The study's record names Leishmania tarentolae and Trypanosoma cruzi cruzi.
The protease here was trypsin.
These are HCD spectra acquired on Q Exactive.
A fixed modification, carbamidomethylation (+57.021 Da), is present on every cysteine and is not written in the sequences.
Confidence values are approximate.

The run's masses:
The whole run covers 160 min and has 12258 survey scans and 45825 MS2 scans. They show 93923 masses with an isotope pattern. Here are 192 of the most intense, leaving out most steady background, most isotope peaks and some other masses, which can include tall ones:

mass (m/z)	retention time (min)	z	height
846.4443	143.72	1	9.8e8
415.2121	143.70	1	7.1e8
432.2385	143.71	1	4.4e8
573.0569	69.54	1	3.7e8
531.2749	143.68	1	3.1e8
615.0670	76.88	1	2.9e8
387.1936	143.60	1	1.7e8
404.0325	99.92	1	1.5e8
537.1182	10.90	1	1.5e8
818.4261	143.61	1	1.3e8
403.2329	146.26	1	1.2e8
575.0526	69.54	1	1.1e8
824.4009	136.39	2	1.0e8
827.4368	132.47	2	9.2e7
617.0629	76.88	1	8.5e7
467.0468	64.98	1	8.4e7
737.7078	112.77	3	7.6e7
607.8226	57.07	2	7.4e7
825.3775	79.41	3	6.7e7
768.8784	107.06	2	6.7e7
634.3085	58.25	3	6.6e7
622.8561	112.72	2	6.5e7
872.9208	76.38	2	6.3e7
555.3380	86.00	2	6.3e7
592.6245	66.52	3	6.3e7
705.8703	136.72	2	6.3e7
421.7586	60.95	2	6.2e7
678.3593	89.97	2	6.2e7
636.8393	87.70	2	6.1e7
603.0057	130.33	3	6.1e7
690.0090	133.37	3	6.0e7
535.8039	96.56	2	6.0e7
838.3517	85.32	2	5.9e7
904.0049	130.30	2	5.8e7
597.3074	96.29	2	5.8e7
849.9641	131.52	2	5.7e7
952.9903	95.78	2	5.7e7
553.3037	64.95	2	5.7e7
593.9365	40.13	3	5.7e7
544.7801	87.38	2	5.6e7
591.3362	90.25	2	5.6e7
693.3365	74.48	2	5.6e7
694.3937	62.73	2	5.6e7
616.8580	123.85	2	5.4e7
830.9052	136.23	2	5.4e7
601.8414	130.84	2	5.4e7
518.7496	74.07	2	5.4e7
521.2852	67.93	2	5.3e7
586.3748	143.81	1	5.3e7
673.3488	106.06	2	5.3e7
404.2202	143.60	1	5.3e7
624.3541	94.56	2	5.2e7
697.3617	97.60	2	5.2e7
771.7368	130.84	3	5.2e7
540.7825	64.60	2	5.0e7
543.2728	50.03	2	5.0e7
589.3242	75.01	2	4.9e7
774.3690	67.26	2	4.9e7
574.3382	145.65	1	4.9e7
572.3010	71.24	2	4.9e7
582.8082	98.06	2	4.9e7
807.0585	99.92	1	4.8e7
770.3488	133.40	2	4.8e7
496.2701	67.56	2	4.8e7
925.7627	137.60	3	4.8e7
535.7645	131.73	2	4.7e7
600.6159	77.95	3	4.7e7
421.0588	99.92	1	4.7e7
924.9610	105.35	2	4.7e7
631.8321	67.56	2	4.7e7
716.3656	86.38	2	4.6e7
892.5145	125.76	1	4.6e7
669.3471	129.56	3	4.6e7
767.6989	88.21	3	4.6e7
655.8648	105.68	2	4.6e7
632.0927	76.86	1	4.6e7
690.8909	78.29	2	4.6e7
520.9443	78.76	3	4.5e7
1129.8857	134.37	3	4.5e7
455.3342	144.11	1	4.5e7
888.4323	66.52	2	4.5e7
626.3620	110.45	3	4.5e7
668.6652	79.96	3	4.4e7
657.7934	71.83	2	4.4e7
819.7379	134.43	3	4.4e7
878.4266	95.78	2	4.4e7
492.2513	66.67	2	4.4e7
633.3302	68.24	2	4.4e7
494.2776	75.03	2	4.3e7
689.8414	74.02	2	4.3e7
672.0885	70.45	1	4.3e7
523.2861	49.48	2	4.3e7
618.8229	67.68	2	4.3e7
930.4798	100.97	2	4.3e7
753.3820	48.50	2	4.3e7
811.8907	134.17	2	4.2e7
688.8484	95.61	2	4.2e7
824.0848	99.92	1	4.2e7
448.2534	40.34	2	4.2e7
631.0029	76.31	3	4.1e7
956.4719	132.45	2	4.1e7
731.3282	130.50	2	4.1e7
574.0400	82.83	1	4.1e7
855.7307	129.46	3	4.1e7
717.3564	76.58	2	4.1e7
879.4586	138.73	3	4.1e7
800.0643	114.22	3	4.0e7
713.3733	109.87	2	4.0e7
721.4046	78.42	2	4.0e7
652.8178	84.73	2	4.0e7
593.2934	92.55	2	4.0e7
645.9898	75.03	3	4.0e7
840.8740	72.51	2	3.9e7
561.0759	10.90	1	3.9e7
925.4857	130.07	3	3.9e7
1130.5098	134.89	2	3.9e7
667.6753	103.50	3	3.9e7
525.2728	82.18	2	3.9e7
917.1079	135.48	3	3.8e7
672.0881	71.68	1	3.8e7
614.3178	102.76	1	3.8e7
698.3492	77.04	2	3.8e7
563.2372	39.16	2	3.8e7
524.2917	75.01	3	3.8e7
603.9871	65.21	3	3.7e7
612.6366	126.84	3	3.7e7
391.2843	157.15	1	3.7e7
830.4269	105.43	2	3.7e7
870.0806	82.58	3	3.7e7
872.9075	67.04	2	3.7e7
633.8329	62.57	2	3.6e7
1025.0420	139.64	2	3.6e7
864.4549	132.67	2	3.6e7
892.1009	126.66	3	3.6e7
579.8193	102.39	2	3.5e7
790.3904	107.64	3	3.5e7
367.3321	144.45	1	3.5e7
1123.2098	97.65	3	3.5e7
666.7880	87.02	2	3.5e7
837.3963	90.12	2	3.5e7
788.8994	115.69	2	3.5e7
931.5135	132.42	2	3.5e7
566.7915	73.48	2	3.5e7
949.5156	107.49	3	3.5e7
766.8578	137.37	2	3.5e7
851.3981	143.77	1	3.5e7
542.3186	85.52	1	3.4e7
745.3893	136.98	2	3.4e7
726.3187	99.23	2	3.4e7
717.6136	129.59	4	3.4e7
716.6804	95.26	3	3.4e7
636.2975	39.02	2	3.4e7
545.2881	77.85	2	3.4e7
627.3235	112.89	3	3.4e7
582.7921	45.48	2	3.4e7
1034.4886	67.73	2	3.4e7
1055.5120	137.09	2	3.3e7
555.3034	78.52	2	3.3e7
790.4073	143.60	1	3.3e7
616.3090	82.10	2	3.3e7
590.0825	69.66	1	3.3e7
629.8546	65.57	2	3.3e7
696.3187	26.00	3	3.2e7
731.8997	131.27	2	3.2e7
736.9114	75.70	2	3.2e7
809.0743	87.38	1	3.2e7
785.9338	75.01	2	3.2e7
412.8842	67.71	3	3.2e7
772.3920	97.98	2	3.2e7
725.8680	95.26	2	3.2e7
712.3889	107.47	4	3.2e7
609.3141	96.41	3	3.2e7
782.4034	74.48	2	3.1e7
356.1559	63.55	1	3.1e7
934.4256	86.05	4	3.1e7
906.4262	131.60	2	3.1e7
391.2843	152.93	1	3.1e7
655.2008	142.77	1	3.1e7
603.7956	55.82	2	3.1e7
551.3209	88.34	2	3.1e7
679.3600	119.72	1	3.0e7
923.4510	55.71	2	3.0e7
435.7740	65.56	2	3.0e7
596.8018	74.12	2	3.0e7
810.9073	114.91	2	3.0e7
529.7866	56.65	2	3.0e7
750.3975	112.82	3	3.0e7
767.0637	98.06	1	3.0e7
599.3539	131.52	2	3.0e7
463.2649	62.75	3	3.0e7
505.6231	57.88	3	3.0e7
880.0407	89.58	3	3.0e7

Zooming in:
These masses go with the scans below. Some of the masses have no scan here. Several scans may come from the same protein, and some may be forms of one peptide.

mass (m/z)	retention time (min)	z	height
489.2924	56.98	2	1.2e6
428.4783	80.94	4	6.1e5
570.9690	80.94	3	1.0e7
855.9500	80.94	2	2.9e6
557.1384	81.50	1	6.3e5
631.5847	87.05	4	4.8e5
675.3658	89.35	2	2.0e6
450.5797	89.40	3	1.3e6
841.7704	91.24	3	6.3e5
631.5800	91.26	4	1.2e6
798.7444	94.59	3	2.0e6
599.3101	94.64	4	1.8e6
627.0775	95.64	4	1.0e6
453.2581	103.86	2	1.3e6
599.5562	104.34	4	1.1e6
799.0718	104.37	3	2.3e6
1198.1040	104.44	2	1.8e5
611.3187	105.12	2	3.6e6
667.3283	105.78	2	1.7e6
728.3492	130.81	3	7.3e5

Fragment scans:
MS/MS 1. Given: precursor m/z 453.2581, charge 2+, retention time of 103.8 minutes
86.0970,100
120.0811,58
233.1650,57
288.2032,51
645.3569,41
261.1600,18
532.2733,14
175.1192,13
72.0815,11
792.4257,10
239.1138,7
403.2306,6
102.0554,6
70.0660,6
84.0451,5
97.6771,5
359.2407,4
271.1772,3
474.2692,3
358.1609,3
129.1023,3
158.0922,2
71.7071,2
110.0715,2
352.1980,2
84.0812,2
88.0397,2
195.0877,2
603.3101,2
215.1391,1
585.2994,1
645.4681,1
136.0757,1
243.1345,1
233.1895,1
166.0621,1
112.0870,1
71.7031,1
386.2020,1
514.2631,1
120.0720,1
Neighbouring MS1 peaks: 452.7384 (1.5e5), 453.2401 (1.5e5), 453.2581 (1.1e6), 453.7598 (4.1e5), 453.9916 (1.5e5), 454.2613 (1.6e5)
Proposed peptide: LFIEDLR
Chance of being right: 99%
Close rivals: none in contention
Protein: Dead/DEAH box helicase-like protein (LtaPh_0908600, A0A640KF27)
Assigned peaks: 84.0451 = Imm-E-H2O, 86.0970 = Imm-L/I, 88.0397 = Imm-D, 102.0554 = Imm-E, 112.0870 = Imm-R-NH3, 120.0811 = Imm-F, 158.0922 = y_1-NH3, 175.1192 = y_1, 215.1391 = int IE-CO, 233.1650 = a_2, 243.1345 = int IE, 261.1600 = b_2, 271.1772 = y_2-NH3, 288.2032 = y_2, 358.1609 = int IED, 386.2020 = y_3-NH3, 403.2306 = y_3, 514.2631 = y_4-H2O, 532.2733 = y_4, 645.3569 = y_5, 792.4257 = y_6
Likely co-fragmented peptide: THLSGPLRDEVEDALR [z=4] - 239.1138 = b_2, 352.1980 = b_3, 359.2407 = y_3, 474.2692 = y_4, 603.3101 = y_5

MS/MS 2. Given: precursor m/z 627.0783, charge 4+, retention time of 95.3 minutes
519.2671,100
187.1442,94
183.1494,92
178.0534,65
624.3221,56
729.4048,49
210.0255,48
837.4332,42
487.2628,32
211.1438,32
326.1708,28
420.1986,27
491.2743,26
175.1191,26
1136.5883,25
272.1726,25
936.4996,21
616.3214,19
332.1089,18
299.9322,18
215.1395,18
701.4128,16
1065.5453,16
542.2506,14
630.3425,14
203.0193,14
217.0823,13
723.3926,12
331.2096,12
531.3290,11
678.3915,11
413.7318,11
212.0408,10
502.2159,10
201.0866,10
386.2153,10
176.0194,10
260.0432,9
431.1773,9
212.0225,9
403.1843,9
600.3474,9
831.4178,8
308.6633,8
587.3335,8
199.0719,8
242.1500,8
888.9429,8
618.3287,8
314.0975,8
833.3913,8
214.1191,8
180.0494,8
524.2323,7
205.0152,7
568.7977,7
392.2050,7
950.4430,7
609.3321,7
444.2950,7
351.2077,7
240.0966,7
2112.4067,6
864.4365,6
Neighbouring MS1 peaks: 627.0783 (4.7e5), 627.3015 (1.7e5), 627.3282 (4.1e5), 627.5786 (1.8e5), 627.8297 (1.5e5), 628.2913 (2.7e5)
Proposed peptide: KN[-17.0265]GHVPLPIDTDVAEVNVHTNPR
Chance of being right: 60%
Close rivals: something unlisted - 40%
Protein: Dead/DEAH box helicase-like protein (LtaPh_0908600, A0A640KF27), if the peptide is right
Assigned peaks: 175.1191 = y_1, 183.1494 = int PL-CO, 199.0719 = int DT-H2O, 201.0866 = int AE, 211.1438 = int PL, 214.1191 = int VN, 217.0823 = int DT, 272.1726 = y_2, 308.6633 = b_6++, 314.0975 = int DTD-H2O, 326.1708 = int PID, 332.1089 = int DTD, 386.2153 = y_3, 392.2050 = a_4, 413.7318 = b_8++, 420.1986 = b_4, 431.1773 = int DTDV, 487.2628 = y_4, 491.2743 = a_5, 519.2671 = b_5, 568.7977 = y_10++, 616.3214 = b_6, 618.3287 = y_11++, 624.3221 = y_5, 701.4128 = a_7, 723.3926 = y_6, 729.4048 = b_7, 831.4178 = y_15-H2O++, 837.4332 = y_7, 888.9429 = y_16++, 936.4996 = y_8, 1065.5453 = y_9, 1136.5883 = y_10

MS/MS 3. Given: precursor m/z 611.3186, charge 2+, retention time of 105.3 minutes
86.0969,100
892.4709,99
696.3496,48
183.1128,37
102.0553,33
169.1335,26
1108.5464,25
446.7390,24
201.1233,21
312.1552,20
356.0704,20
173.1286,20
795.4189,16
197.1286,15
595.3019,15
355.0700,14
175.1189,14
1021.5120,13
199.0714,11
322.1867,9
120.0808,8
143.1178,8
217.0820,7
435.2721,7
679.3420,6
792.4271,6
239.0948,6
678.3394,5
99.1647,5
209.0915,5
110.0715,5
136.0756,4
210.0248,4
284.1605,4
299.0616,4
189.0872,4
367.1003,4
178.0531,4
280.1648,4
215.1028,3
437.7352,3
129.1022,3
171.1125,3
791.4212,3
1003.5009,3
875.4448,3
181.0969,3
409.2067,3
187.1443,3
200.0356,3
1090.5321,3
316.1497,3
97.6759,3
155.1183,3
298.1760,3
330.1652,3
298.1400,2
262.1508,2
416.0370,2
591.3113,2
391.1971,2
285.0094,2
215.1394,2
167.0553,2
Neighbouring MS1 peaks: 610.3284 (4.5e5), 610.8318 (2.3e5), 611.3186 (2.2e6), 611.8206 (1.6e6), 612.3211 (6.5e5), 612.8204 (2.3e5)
Proposed peptide: ISEPVTCLFR
Chance of being right: 99%
Close rivals: none in contention
Protein: Dead/DEAH box helicase-like protein (LtaPh_0908600, A0A640KF27)
Assigned peaks: 86.0969 = Imm-L/I, 102.0553 = Imm-E, 120.0808 = Imm-F, 169.1335 = int PV-CO, 173.1286 = a_2, 175.1189 = y_1, 183.1128 = b_2-H2O, 189.0872 = int SE-CO, 197.1286 = int PV, 199.0714 = int SE-H2O, 201.1233 = b_2, 217.0820 = int SE, 280.1648 = int PVT-H2O, 298.1760 = int PVT, 312.1552 = b_3-H2O, 322.1867 = y_2, 330.1652 = b_3, 409.2067 = b_4-H2O, 435.2721 = y_3, 437.7352 = y_7-H2O++, 446.7390 = y_7++, 595.3019 = y_4, 678.3394 = y_5-H2O, 696.3496 = y_5, 795.4189 = y_6, 875.4448 = y_7-NH3, 892.4709 = y_7, 1003.5009 = y_8-H2O, 1021.5120 = y_8, 1090.5321 = y_9-H2O, 1108.5464 = y_9

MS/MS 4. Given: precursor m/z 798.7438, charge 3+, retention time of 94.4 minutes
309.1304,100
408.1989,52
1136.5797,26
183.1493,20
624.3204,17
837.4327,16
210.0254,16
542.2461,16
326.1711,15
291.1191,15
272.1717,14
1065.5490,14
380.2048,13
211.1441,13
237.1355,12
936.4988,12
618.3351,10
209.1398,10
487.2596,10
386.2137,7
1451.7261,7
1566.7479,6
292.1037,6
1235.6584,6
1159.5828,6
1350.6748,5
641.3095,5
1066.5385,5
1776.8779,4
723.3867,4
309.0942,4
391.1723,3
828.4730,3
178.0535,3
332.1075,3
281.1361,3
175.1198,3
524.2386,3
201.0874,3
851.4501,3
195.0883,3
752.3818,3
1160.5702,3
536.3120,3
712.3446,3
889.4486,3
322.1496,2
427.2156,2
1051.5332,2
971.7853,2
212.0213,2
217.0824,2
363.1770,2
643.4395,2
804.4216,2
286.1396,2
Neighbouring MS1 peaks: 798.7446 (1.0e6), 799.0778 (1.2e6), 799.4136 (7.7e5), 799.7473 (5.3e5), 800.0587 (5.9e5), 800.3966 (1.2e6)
Proposed peptide: NGHVPLPIDTDVAEVNVHTNPR
Chance of being right: 99%
Close rivals: none in contention
Protein: Dead/DEAH box helicase-like protein (LtaPh_0908600, A0A640KF27)
Assigned peaks: 175.1198 = y_1, 183.1493 = int PL-CO, 195.0883 = int GH, 201.0874 = int AE, 209.1398 = int HV-CO, 211.1441 = int PL, 217.0824 = int DT, 237.1355 = int HV, 272.1717 = y_2, 281.1361 = a_3, 286.1396 = int DVA, 291.1191 = b_3-H2O, 292.1037 = b_3-NH3, 309.1304 = b_3, 326.1711 = int PID, 332.1075 = int DTD, 380.2048 = a_4, 386.2137 = y_3, 391.1723 = b_4-NH3, 408.1989 = b_4, 427.2156 = int PIDT, 487.2596 = y_4, 542.2461 = int PIDTD, 618.3351 = b_6, 624.3204 = y_5, 641.3095 = int PIDTDV, 723.3867 = y_6, 828.4730 = b_8, 837.4327 = y_7, 936.4988 = y_8, 1065.5490 = y_9, 1136.5797 = y_10, 1159.5828 = b_11, 1235.6584 = y_11, 1350.6748 = y_12, 1451.7261 = y_13, 1566.7479 = y_14, 1776.8779 = y_16

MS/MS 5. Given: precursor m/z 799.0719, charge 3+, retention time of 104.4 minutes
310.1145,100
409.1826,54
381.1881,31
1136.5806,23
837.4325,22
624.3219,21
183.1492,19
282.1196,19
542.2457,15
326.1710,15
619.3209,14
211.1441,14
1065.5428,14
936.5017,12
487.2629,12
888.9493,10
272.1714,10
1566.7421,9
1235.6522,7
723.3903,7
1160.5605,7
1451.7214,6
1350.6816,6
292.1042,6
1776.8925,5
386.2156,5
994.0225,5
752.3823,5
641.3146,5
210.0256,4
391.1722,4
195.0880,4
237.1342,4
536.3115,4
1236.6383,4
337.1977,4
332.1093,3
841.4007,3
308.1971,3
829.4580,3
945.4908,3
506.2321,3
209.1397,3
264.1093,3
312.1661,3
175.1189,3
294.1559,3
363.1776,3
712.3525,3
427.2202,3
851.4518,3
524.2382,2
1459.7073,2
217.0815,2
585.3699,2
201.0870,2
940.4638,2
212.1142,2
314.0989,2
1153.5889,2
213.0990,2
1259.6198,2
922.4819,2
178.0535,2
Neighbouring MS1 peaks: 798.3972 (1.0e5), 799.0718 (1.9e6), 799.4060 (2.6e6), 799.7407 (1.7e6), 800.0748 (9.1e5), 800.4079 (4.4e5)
Compared with scan 4, this peptide measures about 0.98 Da heavier. Shared peaks include that scan's y_8, y_9, y_10, y_11, y_12, y_13, y_14 and y_16. Shifted by that mass: that scan's b_3 to 310.1145, b_4 to 409.1826, b_6 to 619.3209, b_8 to 829.4580, b_11 to 1160.5605.
Proposed peptide: N[+0.9840]GHVPLPIDTDVAEVNVHTNPR
Chance of being right: 95%
Close rivals: none in contention
Protein: Dead/DEAH box helicase-like protein (LtaPh_0908600, A0A640KF27)
Assigned peaks: 175.1189 = y_1, 183.1492 = int PL-CO, 195.0880 = int GH, 201.0870 = int AE, 209.1397 = int HV-CO, 211.1441 = int PL, 217.0815 = int DT, 237.1342 = int HV, 272.1714 = y_2, 282.1196 = a_3, 292.1042 = b_3-H2O, 294.1559 = int GHV, 308.1971 = int PLP, 310.1145 = b_3, 314.0989 = int DTD-H2O, 326.1710 = int PID, 332.1093 = int DTD, 381.1881 = a_4, 386.2156 = y_3, 391.1722 = b_4-H2O, 409.1826 = b_4, 427.2202 = int PIDT, 487.2629 = y_4, 506.2321 = b_5, 536.3115 = int PLPID, 542.2457 = int PIDTD, 619.3209 = b_6, 624.3219 = y_5, 641.3146 = int PIDTDV, 723.3903 = y_6, 829.4580 = b_8, 837.4325 = y_7, 888.9493 = y_16++, 936.5017 = y_8, 945.4908 = y_17++, 994.0225 = y_18++, 1065.5428 = y_9, 1136.5806 = y_10, 1160.5605 = b_11, 1235.6522 = y_11, 1259.6198 = b_12, 1350.6816 = y_12, 1451.7214 = y_13, 1459.7073 = b_14, 1566.7421 = y_14, 1776.8925 = y_16

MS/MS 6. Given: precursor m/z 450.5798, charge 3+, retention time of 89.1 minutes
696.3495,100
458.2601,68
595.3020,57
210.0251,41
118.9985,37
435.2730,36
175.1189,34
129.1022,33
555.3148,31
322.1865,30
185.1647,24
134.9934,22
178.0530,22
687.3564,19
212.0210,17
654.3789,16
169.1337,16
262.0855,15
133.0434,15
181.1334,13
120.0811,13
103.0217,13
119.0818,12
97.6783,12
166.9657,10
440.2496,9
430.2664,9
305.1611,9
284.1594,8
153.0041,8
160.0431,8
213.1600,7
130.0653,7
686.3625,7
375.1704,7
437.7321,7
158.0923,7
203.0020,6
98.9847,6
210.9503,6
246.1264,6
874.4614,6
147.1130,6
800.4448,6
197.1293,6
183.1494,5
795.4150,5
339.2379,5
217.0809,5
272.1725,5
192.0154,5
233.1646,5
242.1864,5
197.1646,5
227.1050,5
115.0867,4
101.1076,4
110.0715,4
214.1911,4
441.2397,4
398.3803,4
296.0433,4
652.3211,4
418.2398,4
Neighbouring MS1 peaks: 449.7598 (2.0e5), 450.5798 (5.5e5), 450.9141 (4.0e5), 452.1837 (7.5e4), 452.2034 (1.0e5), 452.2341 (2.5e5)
Relative to scan 3, this peptide measures about 128.09 Da heavier. Recurring here: that scan's y_1, y_2, y_3, y_4, y_5 and y_6. Shifted by that mass: scan 3's b_3 to 458.2601 (b_4 here).
Proposed peptide: KISEPVTCLFR
Chance of being right: 99%
Close rivals: none in contention
Protein: Dead/DEAH box helicase-like protein (LtaPh_0908600, A0A640KF27)
Assigned peaks: 101.1076 = a_1, 120.0811 = Imm-F, 133.0434 = Imm-C(cam), 158.0923 = y_1-NH3, 169.1337 = int PV-CO, 175.1189 = y_1, 197.1293 = int PV, 214.1911 = a_2, 217.0809 = int SE, 242.1864 = b_2, 262.0855 = int TC, 305.1611 = y_2-NH3, 322.1865 = y_2, 375.1704 = int TCL, 418.2398 = y_3-NH3, 430.2664 = a_4, 435.2730 = y_3, 437.7321 = y_7-H2O++, 440.2496 = b_4-H2O, 441.2397 = b_4-NH3, 458.2601 = b_4, 555.3148 = b_5, 595.3020 = y_4, 654.3789 = b_6, 696.3495 = y_5, 795.4150 = y_6, 874.4614 = y_7-H2O

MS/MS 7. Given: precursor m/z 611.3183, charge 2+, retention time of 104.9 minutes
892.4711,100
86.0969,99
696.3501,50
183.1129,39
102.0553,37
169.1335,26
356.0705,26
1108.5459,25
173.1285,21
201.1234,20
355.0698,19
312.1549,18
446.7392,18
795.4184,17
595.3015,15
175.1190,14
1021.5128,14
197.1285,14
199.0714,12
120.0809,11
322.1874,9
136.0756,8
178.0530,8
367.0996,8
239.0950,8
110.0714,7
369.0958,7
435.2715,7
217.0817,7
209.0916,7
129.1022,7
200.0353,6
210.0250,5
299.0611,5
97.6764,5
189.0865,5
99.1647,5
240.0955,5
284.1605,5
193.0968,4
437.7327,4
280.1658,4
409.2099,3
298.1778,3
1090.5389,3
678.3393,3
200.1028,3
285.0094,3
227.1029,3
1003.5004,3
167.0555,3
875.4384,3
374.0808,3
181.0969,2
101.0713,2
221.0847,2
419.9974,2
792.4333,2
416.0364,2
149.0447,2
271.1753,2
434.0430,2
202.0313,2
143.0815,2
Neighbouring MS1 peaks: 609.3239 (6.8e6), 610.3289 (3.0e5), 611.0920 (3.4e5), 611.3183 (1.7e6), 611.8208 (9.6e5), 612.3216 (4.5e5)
Same precursor as scan 3 and at about the same time. Recurring here: that scan's y_3, y_4, y_5, y_6, y_7, y_7++, y_8 and y_9.
Proposed peptide: ISEPVTCLFR
Chance of being right: 99%
Close rivals: none in contention
Protein: Dead/DEAH box helicase-like protein (LtaPh_0908600, A0A640KF27)
Assigned peaks: 86.0969 = Imm-L/I, 102.0553 = Imm-E, 120.0809 = Imm-F, 169.1335 = int PV-CO, 173.1285 = a_2, 175.1190 = y_1, 183.1129 = b_2-H2O, 189.0865 = int SE-CO, 197.1285 = int PV, 199.0714 = int SE-H2O, 201.1234 = b_2, 209.0916 = int EP-H2O, 217.0817 = int SE, 227.1029 = int EP, 280.1658 = int PVT-H2O, 298.1778 = int PVT, 312.1549 = b_3-H2O, 322.1874 = y_2, 409.2099 = b_4-H2O, 435.2715 = y_3, 437.7327 = y_7-H2O++, 446.7392 = y_7++, 595.3015 = y_4, 678.3393 = y_5-H2O, 696.3501 = y_5, 795.4184 = y_6, 875.4384 = y_7-NH3, 892.4711 = y_7, 1003.5004 = y_8-H2O, 1021.5128 = y_8, 1090.5389 = y_9-H2O, 1108.5459 = y_9

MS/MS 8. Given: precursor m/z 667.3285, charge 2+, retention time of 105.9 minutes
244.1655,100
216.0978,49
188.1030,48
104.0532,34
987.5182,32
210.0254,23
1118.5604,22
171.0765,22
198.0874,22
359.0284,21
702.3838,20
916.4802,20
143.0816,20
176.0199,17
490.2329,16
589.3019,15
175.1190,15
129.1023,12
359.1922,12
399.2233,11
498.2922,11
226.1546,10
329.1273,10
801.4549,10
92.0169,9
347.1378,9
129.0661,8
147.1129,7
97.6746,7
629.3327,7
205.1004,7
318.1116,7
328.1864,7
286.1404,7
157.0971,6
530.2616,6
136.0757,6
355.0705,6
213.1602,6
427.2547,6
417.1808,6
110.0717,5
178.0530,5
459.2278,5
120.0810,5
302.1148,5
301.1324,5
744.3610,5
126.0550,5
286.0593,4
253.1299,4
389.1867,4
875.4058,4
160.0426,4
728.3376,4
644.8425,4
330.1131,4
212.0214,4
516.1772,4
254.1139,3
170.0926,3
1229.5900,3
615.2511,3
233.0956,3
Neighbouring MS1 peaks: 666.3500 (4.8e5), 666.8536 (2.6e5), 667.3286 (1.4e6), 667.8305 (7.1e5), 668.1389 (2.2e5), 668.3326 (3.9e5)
Proposed peptide: NTMADVLVMDPK
Chance of being right: 99%
Close rivals: none in contention
Protein: Dead/DEAH box helicase-like protein (LtaPh_0908600, A0A640KF27)
Assigned peaks: 104.0532 = Imm-M, 129.1023 = y_1-H2O, 147.1129 = y_1, 188.1030 = a_2, 198.0874 = b_2-H2O, 205.1004 = int TM-CO, 213.1602 = int VL, 216.0978 = b_2, 226.1546 = y_2-H2O, 233.0956 = int TM, 244.1655 = y_2, 286.1404 = int ADV, 318.1116 = int MAD, 328.1864 = int DVL, 329.1273 = b_3-H2O, 330.1131 = b_3-NH3, 347.1378 = b_3, 359.1922 = y_3, 399.2233 = int ADVL, 417.1808 = int MADV, 427.2547 = int DVLV, 459.2278 = int LVMD, 490.2329 = y_4, 516.1772 = b_5-NH3, 589.3019 = y_5, 702.3838 = y_6, 801.4549 = y_7, 916.4802 = y_8, 987.5182 = y_9, 1118.5604 = y_10

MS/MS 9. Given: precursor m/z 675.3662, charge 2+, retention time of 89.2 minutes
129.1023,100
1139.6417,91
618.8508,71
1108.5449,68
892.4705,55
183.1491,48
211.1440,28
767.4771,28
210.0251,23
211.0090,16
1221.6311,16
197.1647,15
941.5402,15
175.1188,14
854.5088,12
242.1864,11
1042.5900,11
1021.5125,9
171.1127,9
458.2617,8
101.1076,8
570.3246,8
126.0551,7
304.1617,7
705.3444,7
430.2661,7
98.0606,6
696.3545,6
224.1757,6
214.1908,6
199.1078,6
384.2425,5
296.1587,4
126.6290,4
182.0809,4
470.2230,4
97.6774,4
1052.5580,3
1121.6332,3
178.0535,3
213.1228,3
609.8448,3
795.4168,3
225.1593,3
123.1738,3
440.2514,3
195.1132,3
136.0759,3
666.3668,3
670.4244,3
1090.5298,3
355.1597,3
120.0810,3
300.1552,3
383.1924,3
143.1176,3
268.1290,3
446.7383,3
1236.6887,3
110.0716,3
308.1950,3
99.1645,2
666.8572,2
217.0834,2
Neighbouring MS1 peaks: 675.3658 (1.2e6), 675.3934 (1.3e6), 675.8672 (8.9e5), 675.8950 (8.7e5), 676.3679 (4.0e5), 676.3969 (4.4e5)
The same neutral mass as scan 6, at another charge and at about the same time. Shared peaks include scan 6's b_2, b_4, y_1, y_5 and y_6.
Proposed peptide: KISEPVTCLFR
Chance of being right: 99%
Close rivals: none in contention
Protein: Dead/DEAH box helicase-like protein (LtaPh_0908600, A0A640KF27)
Assigned peaks: 101.1076 = a_1, 120.0810 = Imm-F, 175.1188 = y_1, 214.1908 = a_2, 224.1757 = b_2-H2O, 225.1593 = b_2-NH3, 242.1864 = b_2, 430.2661 = a_4, 440.2514 = b_4-H2O, 446.7383 = y_7++, 458.2617 = b_4, 666.3668 = precursor-H2O++, 666.8572 = precursor-NH3++, 696.3545 = y_5, 795.4168 = y_6, 892.4705 = y_7, 1021.5125 = y_8, 1090.5298 = y_9-H2O, 1108.5449 = y_9, 1221.6311 = y_10
Likely co-fragmented peptide: LPPTSSPPLTLAR [z=2] - 211.1440 = b_2, 308.1950 = b_3, 670.4244 = y_6, 767.4771 = y_7, 854.5088 = y_8, 941.5402 = y_9, 1042.5900 = y_10, 1139.6417 = y_11, 1236.6887 = y_12

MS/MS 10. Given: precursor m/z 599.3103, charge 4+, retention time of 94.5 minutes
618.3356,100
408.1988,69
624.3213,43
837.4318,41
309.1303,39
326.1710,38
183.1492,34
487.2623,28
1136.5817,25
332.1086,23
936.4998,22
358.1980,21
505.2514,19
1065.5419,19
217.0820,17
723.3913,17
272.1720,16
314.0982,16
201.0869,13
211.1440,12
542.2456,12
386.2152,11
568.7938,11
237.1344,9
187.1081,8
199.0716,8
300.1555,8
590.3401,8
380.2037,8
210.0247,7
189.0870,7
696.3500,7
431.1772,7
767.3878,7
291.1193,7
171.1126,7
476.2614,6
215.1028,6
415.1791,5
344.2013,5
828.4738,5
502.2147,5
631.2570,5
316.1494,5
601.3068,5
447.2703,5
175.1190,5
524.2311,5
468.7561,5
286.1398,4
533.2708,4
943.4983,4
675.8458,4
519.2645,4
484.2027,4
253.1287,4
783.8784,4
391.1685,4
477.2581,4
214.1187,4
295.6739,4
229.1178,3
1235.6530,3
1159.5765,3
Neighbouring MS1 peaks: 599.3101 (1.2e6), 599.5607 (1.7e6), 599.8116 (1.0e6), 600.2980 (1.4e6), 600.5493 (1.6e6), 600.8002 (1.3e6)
Same neutral mass as scan 4, in a different charge state and at about the same time. Shared peaks include that scan's y_4, y_5, y_6, y_7, y_8, y_9, y_10 and y_11.
Proposed peptide: NGHVPLPIDTDVAEVNVHTNPR
Chance of being right: 99%
Close rivals: none in contention
Protein: Dead/DEAH box helicase-like protein (LtaPh_0908600, A0A640KF27)
Assigned peaks: 171.1126 = int VA, 175.1190 = y_1, 183.1492 = int PL-CO, 187.1081 = int DV-CO, 189.0870 = int DT-CO, 199.0716 = int DT-H2O, 201.0869 = int AE, 211.1440 = int PL, 214.1187 = int VN, 215.1028 = int DV, 217.0820 = int DT, 229.1178 = int ID, 237.1344 = int HV, 253.1287 = b_5++, 272.1720 = y_2, 286.1398 = int DVA, 291.1193 = b_3-H2O, 300.1555 = int VAE, 309.1303 = b_3, 314.0982 = int DTD-H2O, 316.1494 = int TDV, 326.1710 = int PID, 332.1086 = int DTD, 358.1980 = b_7++, 380.2037 = a_4, 386.2152 = y_3, 391.1685 = b_4-NH3, 408.1988 = b_4, 415.1791 = int DVAE, 431.1772 = int DTDV, 447.2703 = int HVPL, 468.7561 = y_8++, 477.2581 = a_5, 487.2623 = y_4, 505.2514 = b_5, 533.2708 = y_9++, 542.2456 = int PIDTD, 568.7938 = y_10++, 590.3401 = a_6, 601.3068 = b_6-NH3, 618.3356 = b_6, 624.3213 = y_5, 675.8458 = y_12++, 723.3913 = y_6, 783.8784 = y_14++, 828.4738 = b_8, 837.4318 = y_7, 936.4998 = y_8, 943.4983 = b_9, 1065.5419 = y_9, 1136.5817 = y_10, 1159.5765 = b_11, 1235.6530 = y_11

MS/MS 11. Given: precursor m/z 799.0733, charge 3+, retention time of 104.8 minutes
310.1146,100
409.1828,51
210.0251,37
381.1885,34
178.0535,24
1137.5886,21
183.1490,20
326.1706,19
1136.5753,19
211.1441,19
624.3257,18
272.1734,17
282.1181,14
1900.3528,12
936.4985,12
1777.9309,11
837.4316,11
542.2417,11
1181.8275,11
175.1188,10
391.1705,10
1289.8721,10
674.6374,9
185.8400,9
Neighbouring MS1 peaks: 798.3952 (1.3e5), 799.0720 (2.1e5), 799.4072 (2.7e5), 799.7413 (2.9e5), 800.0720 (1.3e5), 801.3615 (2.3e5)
Same precursor as scan 5 and at about the same time. Shared peaks include that scan's b_3, b_4, y_1, y_2, y_5, y_7, y_8 and y_10.
Proposed peptide: N[+0.9840]GHVPLPIDTDVAEVNVHTNPR
Chance of being right: 90%
Close rivals: none in contention
Protein: Dead/DEAH box helicase-like protein (LtaPh_0908600, A0A640KF27)
Assigned peaks: 175.1188 = y_1, 183.1490 = int PL-CO, 211.1441 = int PL, 272.1734 = y_2, 282.1181 = a_3, 310.1146 = b_3, 326.1706 = int PID, 381.1885 = a_4, 391.1705 = b_4-H2O, 409.1828 = b_4, 542.2417 = int PIDTD, 624.3257 = y_5, 837.4316 = y_7, 936.4985 = y_8, 1136.5753 = y_10, 1137.5886 = y_10 iso1

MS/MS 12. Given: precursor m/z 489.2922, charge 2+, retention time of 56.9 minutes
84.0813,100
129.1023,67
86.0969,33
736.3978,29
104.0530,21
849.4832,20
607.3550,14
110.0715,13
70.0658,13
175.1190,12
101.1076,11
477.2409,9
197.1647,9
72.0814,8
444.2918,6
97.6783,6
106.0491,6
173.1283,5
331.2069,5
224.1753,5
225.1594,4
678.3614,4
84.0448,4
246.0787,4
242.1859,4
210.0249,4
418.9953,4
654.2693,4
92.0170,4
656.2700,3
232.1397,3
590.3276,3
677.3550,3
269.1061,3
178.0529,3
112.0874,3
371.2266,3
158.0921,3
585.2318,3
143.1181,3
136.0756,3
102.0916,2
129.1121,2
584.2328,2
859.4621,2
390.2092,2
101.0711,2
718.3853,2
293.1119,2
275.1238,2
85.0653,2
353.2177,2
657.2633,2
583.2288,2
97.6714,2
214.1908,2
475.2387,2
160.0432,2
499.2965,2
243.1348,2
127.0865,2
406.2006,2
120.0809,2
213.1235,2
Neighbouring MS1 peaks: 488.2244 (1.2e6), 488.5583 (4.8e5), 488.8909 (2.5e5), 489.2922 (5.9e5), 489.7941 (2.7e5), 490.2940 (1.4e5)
Proposed peptide: KLEYIVGR
Chance of being right: 99%
Close rivals: none in contention
Protein: Dead/DEAH box helicase-like protein (LtaPh_0908600, A0A640KF27)
Assigned peaks: 72.0814 = Imm-V, 84.0448 = Imm-E-H2O, 84.0813 = Imm-K-NH3, 86.0969 = Imm-L/I, 101.1076 = a_1, 112.0874 = Imm-R-NH3, 129.1121 = Imm-R, 136.0756 = Imm-Y, 158.0921 = y_1-NH3, 175.1190 = y_1, 214.1908 = a_2, 224.1753 = b_2-H2O, 225.1594 = b_2-NH3, 232.1397 = y_2, 242.1859 = b_2, 331.2069 = y_3, 353.2177 = b_3-H2O, 371.2266 = b_3, 444.2918 = y_4, 590.3276 = y_5-NH3, 607.3550 = y_5, 718.3853 = y_6-H2O, 736.3978 = y_6, 849.4832 = y_7
Likely co-fragmented peptide: HMADGAAMSLSSQR [z=3] - 269.1061 = b_2, 390.2092 = y_3, 477.2409 = y_4, 583.2288 = b_6, 654.2693 = b_7, 677.3550 = y_6

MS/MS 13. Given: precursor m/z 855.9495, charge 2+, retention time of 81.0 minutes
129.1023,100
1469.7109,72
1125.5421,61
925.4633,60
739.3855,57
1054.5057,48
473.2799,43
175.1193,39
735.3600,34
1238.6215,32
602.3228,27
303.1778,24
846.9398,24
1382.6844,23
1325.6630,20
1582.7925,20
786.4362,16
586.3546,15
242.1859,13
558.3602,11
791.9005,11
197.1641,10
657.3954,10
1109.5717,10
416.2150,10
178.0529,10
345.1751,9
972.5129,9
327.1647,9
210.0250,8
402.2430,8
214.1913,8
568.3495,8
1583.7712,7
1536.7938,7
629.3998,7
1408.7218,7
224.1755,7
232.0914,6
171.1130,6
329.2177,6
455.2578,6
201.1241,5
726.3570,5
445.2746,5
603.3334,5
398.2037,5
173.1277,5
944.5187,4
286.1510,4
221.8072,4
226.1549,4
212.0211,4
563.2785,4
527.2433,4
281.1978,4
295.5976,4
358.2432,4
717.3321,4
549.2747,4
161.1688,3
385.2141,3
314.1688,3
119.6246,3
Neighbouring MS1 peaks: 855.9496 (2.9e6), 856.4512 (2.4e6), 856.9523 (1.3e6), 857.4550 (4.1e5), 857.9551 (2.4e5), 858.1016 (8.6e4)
Proposed peptide: KLSGSLAEWHEAVQR
Chance of being right: 99%
Close rivals: none in contention
Protein: Dead/DEAH box helicase-like protein (LtaPh_0908600, A0A640KF27)
Assigned peaks: 171.1130 = int AV, 173.1277 = int LS-CO, 175.1193 = y_1, 201.1241 = int LS, 214.1913 = a_2, 224.1755 = b_2-H2O, 232.0914 = int SGS, 242.1859 = b_2, 286.1510 = y_2-NH3, 303.1778 = y_2, 314.1688 = int LAE, 329.2177 = b_3, 345.1751 = int LSGS, 385.2141 = y_3-NH3, 402.2430 = y_3, 455.2578 = b_5-H2O, 558.3602 = a_6, 563.2785 = y_9++, 568.3495 = b_6-H2O, 586.3546 = b_6, 602.3228 = y_5, 629.3998 = a_7, 657.3954 = b_7, 726.3570 = y_13-H2O++, 735.3600 = y_13++, 739.3855 = y_6, 786.4362 = b_8, 791.9005 = y_14++, 846.9398 = precursor-H2O++, 925.4633 = y_7, 944.5187 = a_9, 972.5129 = b_9, 1054.5057 = y_8, 1109.5717 = b_10, 1125.5421 = y_9, 1238.6215 = b_11, 1325.6630 = y_11, 1382.6844 = y_12, 1408.7218 = b_13, 1469.7109 = y_13, 1536.7938 = b_14, 1582.7925 = y_14

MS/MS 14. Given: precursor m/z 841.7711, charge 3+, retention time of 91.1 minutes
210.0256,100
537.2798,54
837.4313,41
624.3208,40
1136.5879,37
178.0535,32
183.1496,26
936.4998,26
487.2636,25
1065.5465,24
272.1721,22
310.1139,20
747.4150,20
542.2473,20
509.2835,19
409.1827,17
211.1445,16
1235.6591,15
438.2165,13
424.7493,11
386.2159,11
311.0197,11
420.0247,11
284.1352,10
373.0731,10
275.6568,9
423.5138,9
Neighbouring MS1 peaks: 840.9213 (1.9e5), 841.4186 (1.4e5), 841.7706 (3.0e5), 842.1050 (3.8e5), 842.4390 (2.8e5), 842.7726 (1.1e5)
Against scan 11, this peptide measures about 128.09 Da heavier. The peaks in common include scan 11's y_2, y_5, y_7, y_8 and y_10. Moved by the same mass: that scan's b_3 to 438.2165 (b_4 here), b_4 to 537.2798 (b_5 here).
Proposed peptide: KN[+0.9840]GHVPLPIDTDVAEVNVHTNPR
Chance of being right: 90%
Close rivals: none in contention
Protein: Dead/DEAH box helicase-like protein (LtaPh_0908600, A0A640KF27)
Assigned peaks: 183.1496 = int PL-CO, 211.1445 = int PL, 272.1721 = y_2, 310.1139 = int N[+0.9840]GH, 386.2159 = y_3, 409.1827 = int N[+0.9840]GHV, 438.2165 = b_4, 487.2636 = y_4, 509.2835 = a_5, 537.2798 = b_5, 542.2473 = int PIDTD, 624.3208 = y_5, 747.4150 = b_7, 837.4313 = y_7, 936.4998 = y_8, 1065.5465 = y_9, 1136.5879 = y_10, 1235.6591 = y_11

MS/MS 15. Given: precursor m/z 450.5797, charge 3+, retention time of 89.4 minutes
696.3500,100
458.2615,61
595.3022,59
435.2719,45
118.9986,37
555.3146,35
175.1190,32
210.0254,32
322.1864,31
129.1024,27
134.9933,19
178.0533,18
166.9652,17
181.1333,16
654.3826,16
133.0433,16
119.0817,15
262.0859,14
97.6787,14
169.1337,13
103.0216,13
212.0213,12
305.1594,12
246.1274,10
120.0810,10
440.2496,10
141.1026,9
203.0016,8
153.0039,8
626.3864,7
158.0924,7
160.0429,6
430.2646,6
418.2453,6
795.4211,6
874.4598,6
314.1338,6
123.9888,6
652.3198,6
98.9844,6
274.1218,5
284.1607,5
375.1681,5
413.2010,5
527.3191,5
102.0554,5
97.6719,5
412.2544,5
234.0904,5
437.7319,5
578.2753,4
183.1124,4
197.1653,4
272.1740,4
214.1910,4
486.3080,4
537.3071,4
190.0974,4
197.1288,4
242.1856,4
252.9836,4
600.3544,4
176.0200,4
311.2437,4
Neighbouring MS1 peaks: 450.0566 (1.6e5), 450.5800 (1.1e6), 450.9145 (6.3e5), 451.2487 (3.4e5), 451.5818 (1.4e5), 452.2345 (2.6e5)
The same precursor as scan 6 and at about the same time. Shared peaks include scan 6's b_5, b_6, y_1, y_2, y_3, y_4, y_5 and y_6.
Proposed peptide: KISEPVTCLFR
Chance of being right: 99%
Close rivals: none in contention
Protein: Dead/DEAH box helicase-like protein (LtaPh_0908600, A0A640KF27)
Assigned peaks: 102.0554 = Imm-E, 120.0810 = Imm-F, 133.0433 = Imm-C(cam), 158.0924 = y_1-NH3, 169.1337 = int PV-CO, 175.1190 = y_1, 197.1288 = int PV, 214.1910 = a_2, 234.0904 = int TC-CO, 242.1856 = b_2, 246.1274 = int CL-CO, 262.0859 = int TC, 274.1218 = int CL, 305.1594 = y_2-NH3, 314.1338 = int SEP, 322.1864 = y_2, 375.1681 = int TCL, 413.2010 = int SEPV, 418.2453 = y_3-NH3, 430.2646 = a_4, 435.2719 = y_3, 437.7319 = y_7-H2O++, 440.2496 = b_4-H2O, 458.2615 = b_4, 527.3191 = a_5, 537.3071 = b_5-H2O, 555.3146 = b_5, 578.2753 = y_4-NH3, 595.3022 = y_4, 626.3864 = a_6, 654.3826 = b_6, 696.3500 = y_5, 795.4211 = y_6, 874.4598 = y_7-H2O

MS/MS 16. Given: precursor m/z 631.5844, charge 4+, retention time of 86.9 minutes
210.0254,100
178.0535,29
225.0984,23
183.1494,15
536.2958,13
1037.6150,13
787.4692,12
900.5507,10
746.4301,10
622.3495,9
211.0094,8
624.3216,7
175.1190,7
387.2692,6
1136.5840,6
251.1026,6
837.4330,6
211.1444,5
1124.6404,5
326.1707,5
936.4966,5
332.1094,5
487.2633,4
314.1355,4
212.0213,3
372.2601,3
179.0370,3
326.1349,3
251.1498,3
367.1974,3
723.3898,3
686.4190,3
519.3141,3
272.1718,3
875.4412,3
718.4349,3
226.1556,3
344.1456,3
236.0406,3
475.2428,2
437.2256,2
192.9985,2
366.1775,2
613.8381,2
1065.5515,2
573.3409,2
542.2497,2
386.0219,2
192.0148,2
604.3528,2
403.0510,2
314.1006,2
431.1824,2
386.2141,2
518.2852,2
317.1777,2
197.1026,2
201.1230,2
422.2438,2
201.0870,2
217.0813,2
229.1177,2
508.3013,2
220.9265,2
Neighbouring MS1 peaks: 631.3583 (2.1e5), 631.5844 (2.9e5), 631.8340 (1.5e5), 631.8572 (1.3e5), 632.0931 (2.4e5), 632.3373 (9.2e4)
Proposed peptide: KNGHVPLPIDTDVAEVNVHTNPR isolated at M+1
Chance of being right: 99%
Close rivals: none in contention
Protein: Dead/DEAH box helicase-like protein (LtaPh_0908600, A0A640KF27)
Assigned peaks: 175.1190 = y_1, 272.1718 = y_2, 317.1777 = b_6++, 386.2141 = y_3, 422.2438 = b_8++, 437.2256 = b_4, 487.2633 = y_4, 508.3013 = a_5, 518.2852 = b_5-H2O, 536.2958 = b_5, 624.3216 = y_5, 718.4349 = a_7, 723.3898 = y_6, 746.4301 = b_7, 837.4330 = y_7, 936.4966 = y_8, 1065.5515 = y_9, 1136.5840 = y_10

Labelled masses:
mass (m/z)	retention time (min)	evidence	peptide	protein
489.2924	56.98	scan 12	KLEYIVGR	Dead/DEAH box helicase-like protein (A0A640KF27)
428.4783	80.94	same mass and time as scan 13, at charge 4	KLSGSLAEWHEAVQR	Dead/DEAH box helicase-like protein (A0A640KF27)
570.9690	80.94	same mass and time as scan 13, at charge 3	KLSGSLAEWHEAVQR	Dead/DEAH box helicase-like protein (A0A640KF27)
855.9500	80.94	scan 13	KLSGSLAEWHEAVQR	Dead/DEAH box helicase-like protein (A0A640KF27)
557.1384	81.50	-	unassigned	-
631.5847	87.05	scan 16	KNGHVPLPIDTDVAEVNVHTNPR isolated at M+1	Dead/DEAH box helicase-like protein (A0A640KF27)
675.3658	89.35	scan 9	KISEPVTCLFR	Dead/DEAH box helicase-like protein (A0A640KF27)
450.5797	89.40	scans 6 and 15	KISEPVTCLFR	Dead/DEAH box helicase-like protein (A0A640KF27)
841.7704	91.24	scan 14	KN[+0.9840]GHVPLPIDTDVAEVNVHTNPR	Dead/DEAH box helicase-like protein (A0A640KF27)
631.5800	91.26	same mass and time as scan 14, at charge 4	KN[+0.9840]GHVPLPIDTDVAEVNVHTNPR	Dead/DEAH box helicase-like protein (A0A640KF27)
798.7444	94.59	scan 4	NGHVPLPIDTDVAEVNVHTNPR	Dead/DEAH box helicase-like protein (A0A640KF27)
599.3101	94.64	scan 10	NGHVPLPIDTDVAEVNVHTNPR	Dead/DEAH box helicase-like protein (A0A640KF27)
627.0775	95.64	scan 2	KN[-17.0265]GHVPLPIDTDVAEVNVHTNPR (uncertain)	Dead/DEAH box helicase-like protein (A0A640KF27), if the peptide is right
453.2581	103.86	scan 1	LFIEDLR	Dead/DEAH box helicase-like protein (A0A640KF27)
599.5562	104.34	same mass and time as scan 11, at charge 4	N[+0.9840]GHVPLPIDTDVAEVNVHTNPR	Dead/DEAH box helicase-like protein (A0A640KF27)
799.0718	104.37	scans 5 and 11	N[+0.9840]GHVPLPIDTDVAEVNVHTNPR	Dead/DEAH box helicase-like protein (A0A640KF27)
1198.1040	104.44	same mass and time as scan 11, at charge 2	N[+0.9840]GHVPLPIDTDVAEVNVHTNPR	Dead/DEAH box helicase-like protein (A0A640KF27)
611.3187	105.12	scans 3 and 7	ISEPVTCLFR	Dead/DEAH box helicase-like protein (A0A640KF27)
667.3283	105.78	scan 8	NTMADVLVMDPK	Dead/DEAH box helicase-like protein (A0A640KF27)
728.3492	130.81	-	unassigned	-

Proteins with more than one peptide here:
- Scans 1, 3, 4, 5, 6, 7, 8, 9, 10, 11, 12, 13, 14, 15 and 16: 8 peptides of Dead/DEAH box helicase-like protein (LtaPh_0908600, A0A640KF27). These scans cover residues 239-250, 261-267, 319-337 and 370-407 of its 769 residues. Scan 2 may belong here too.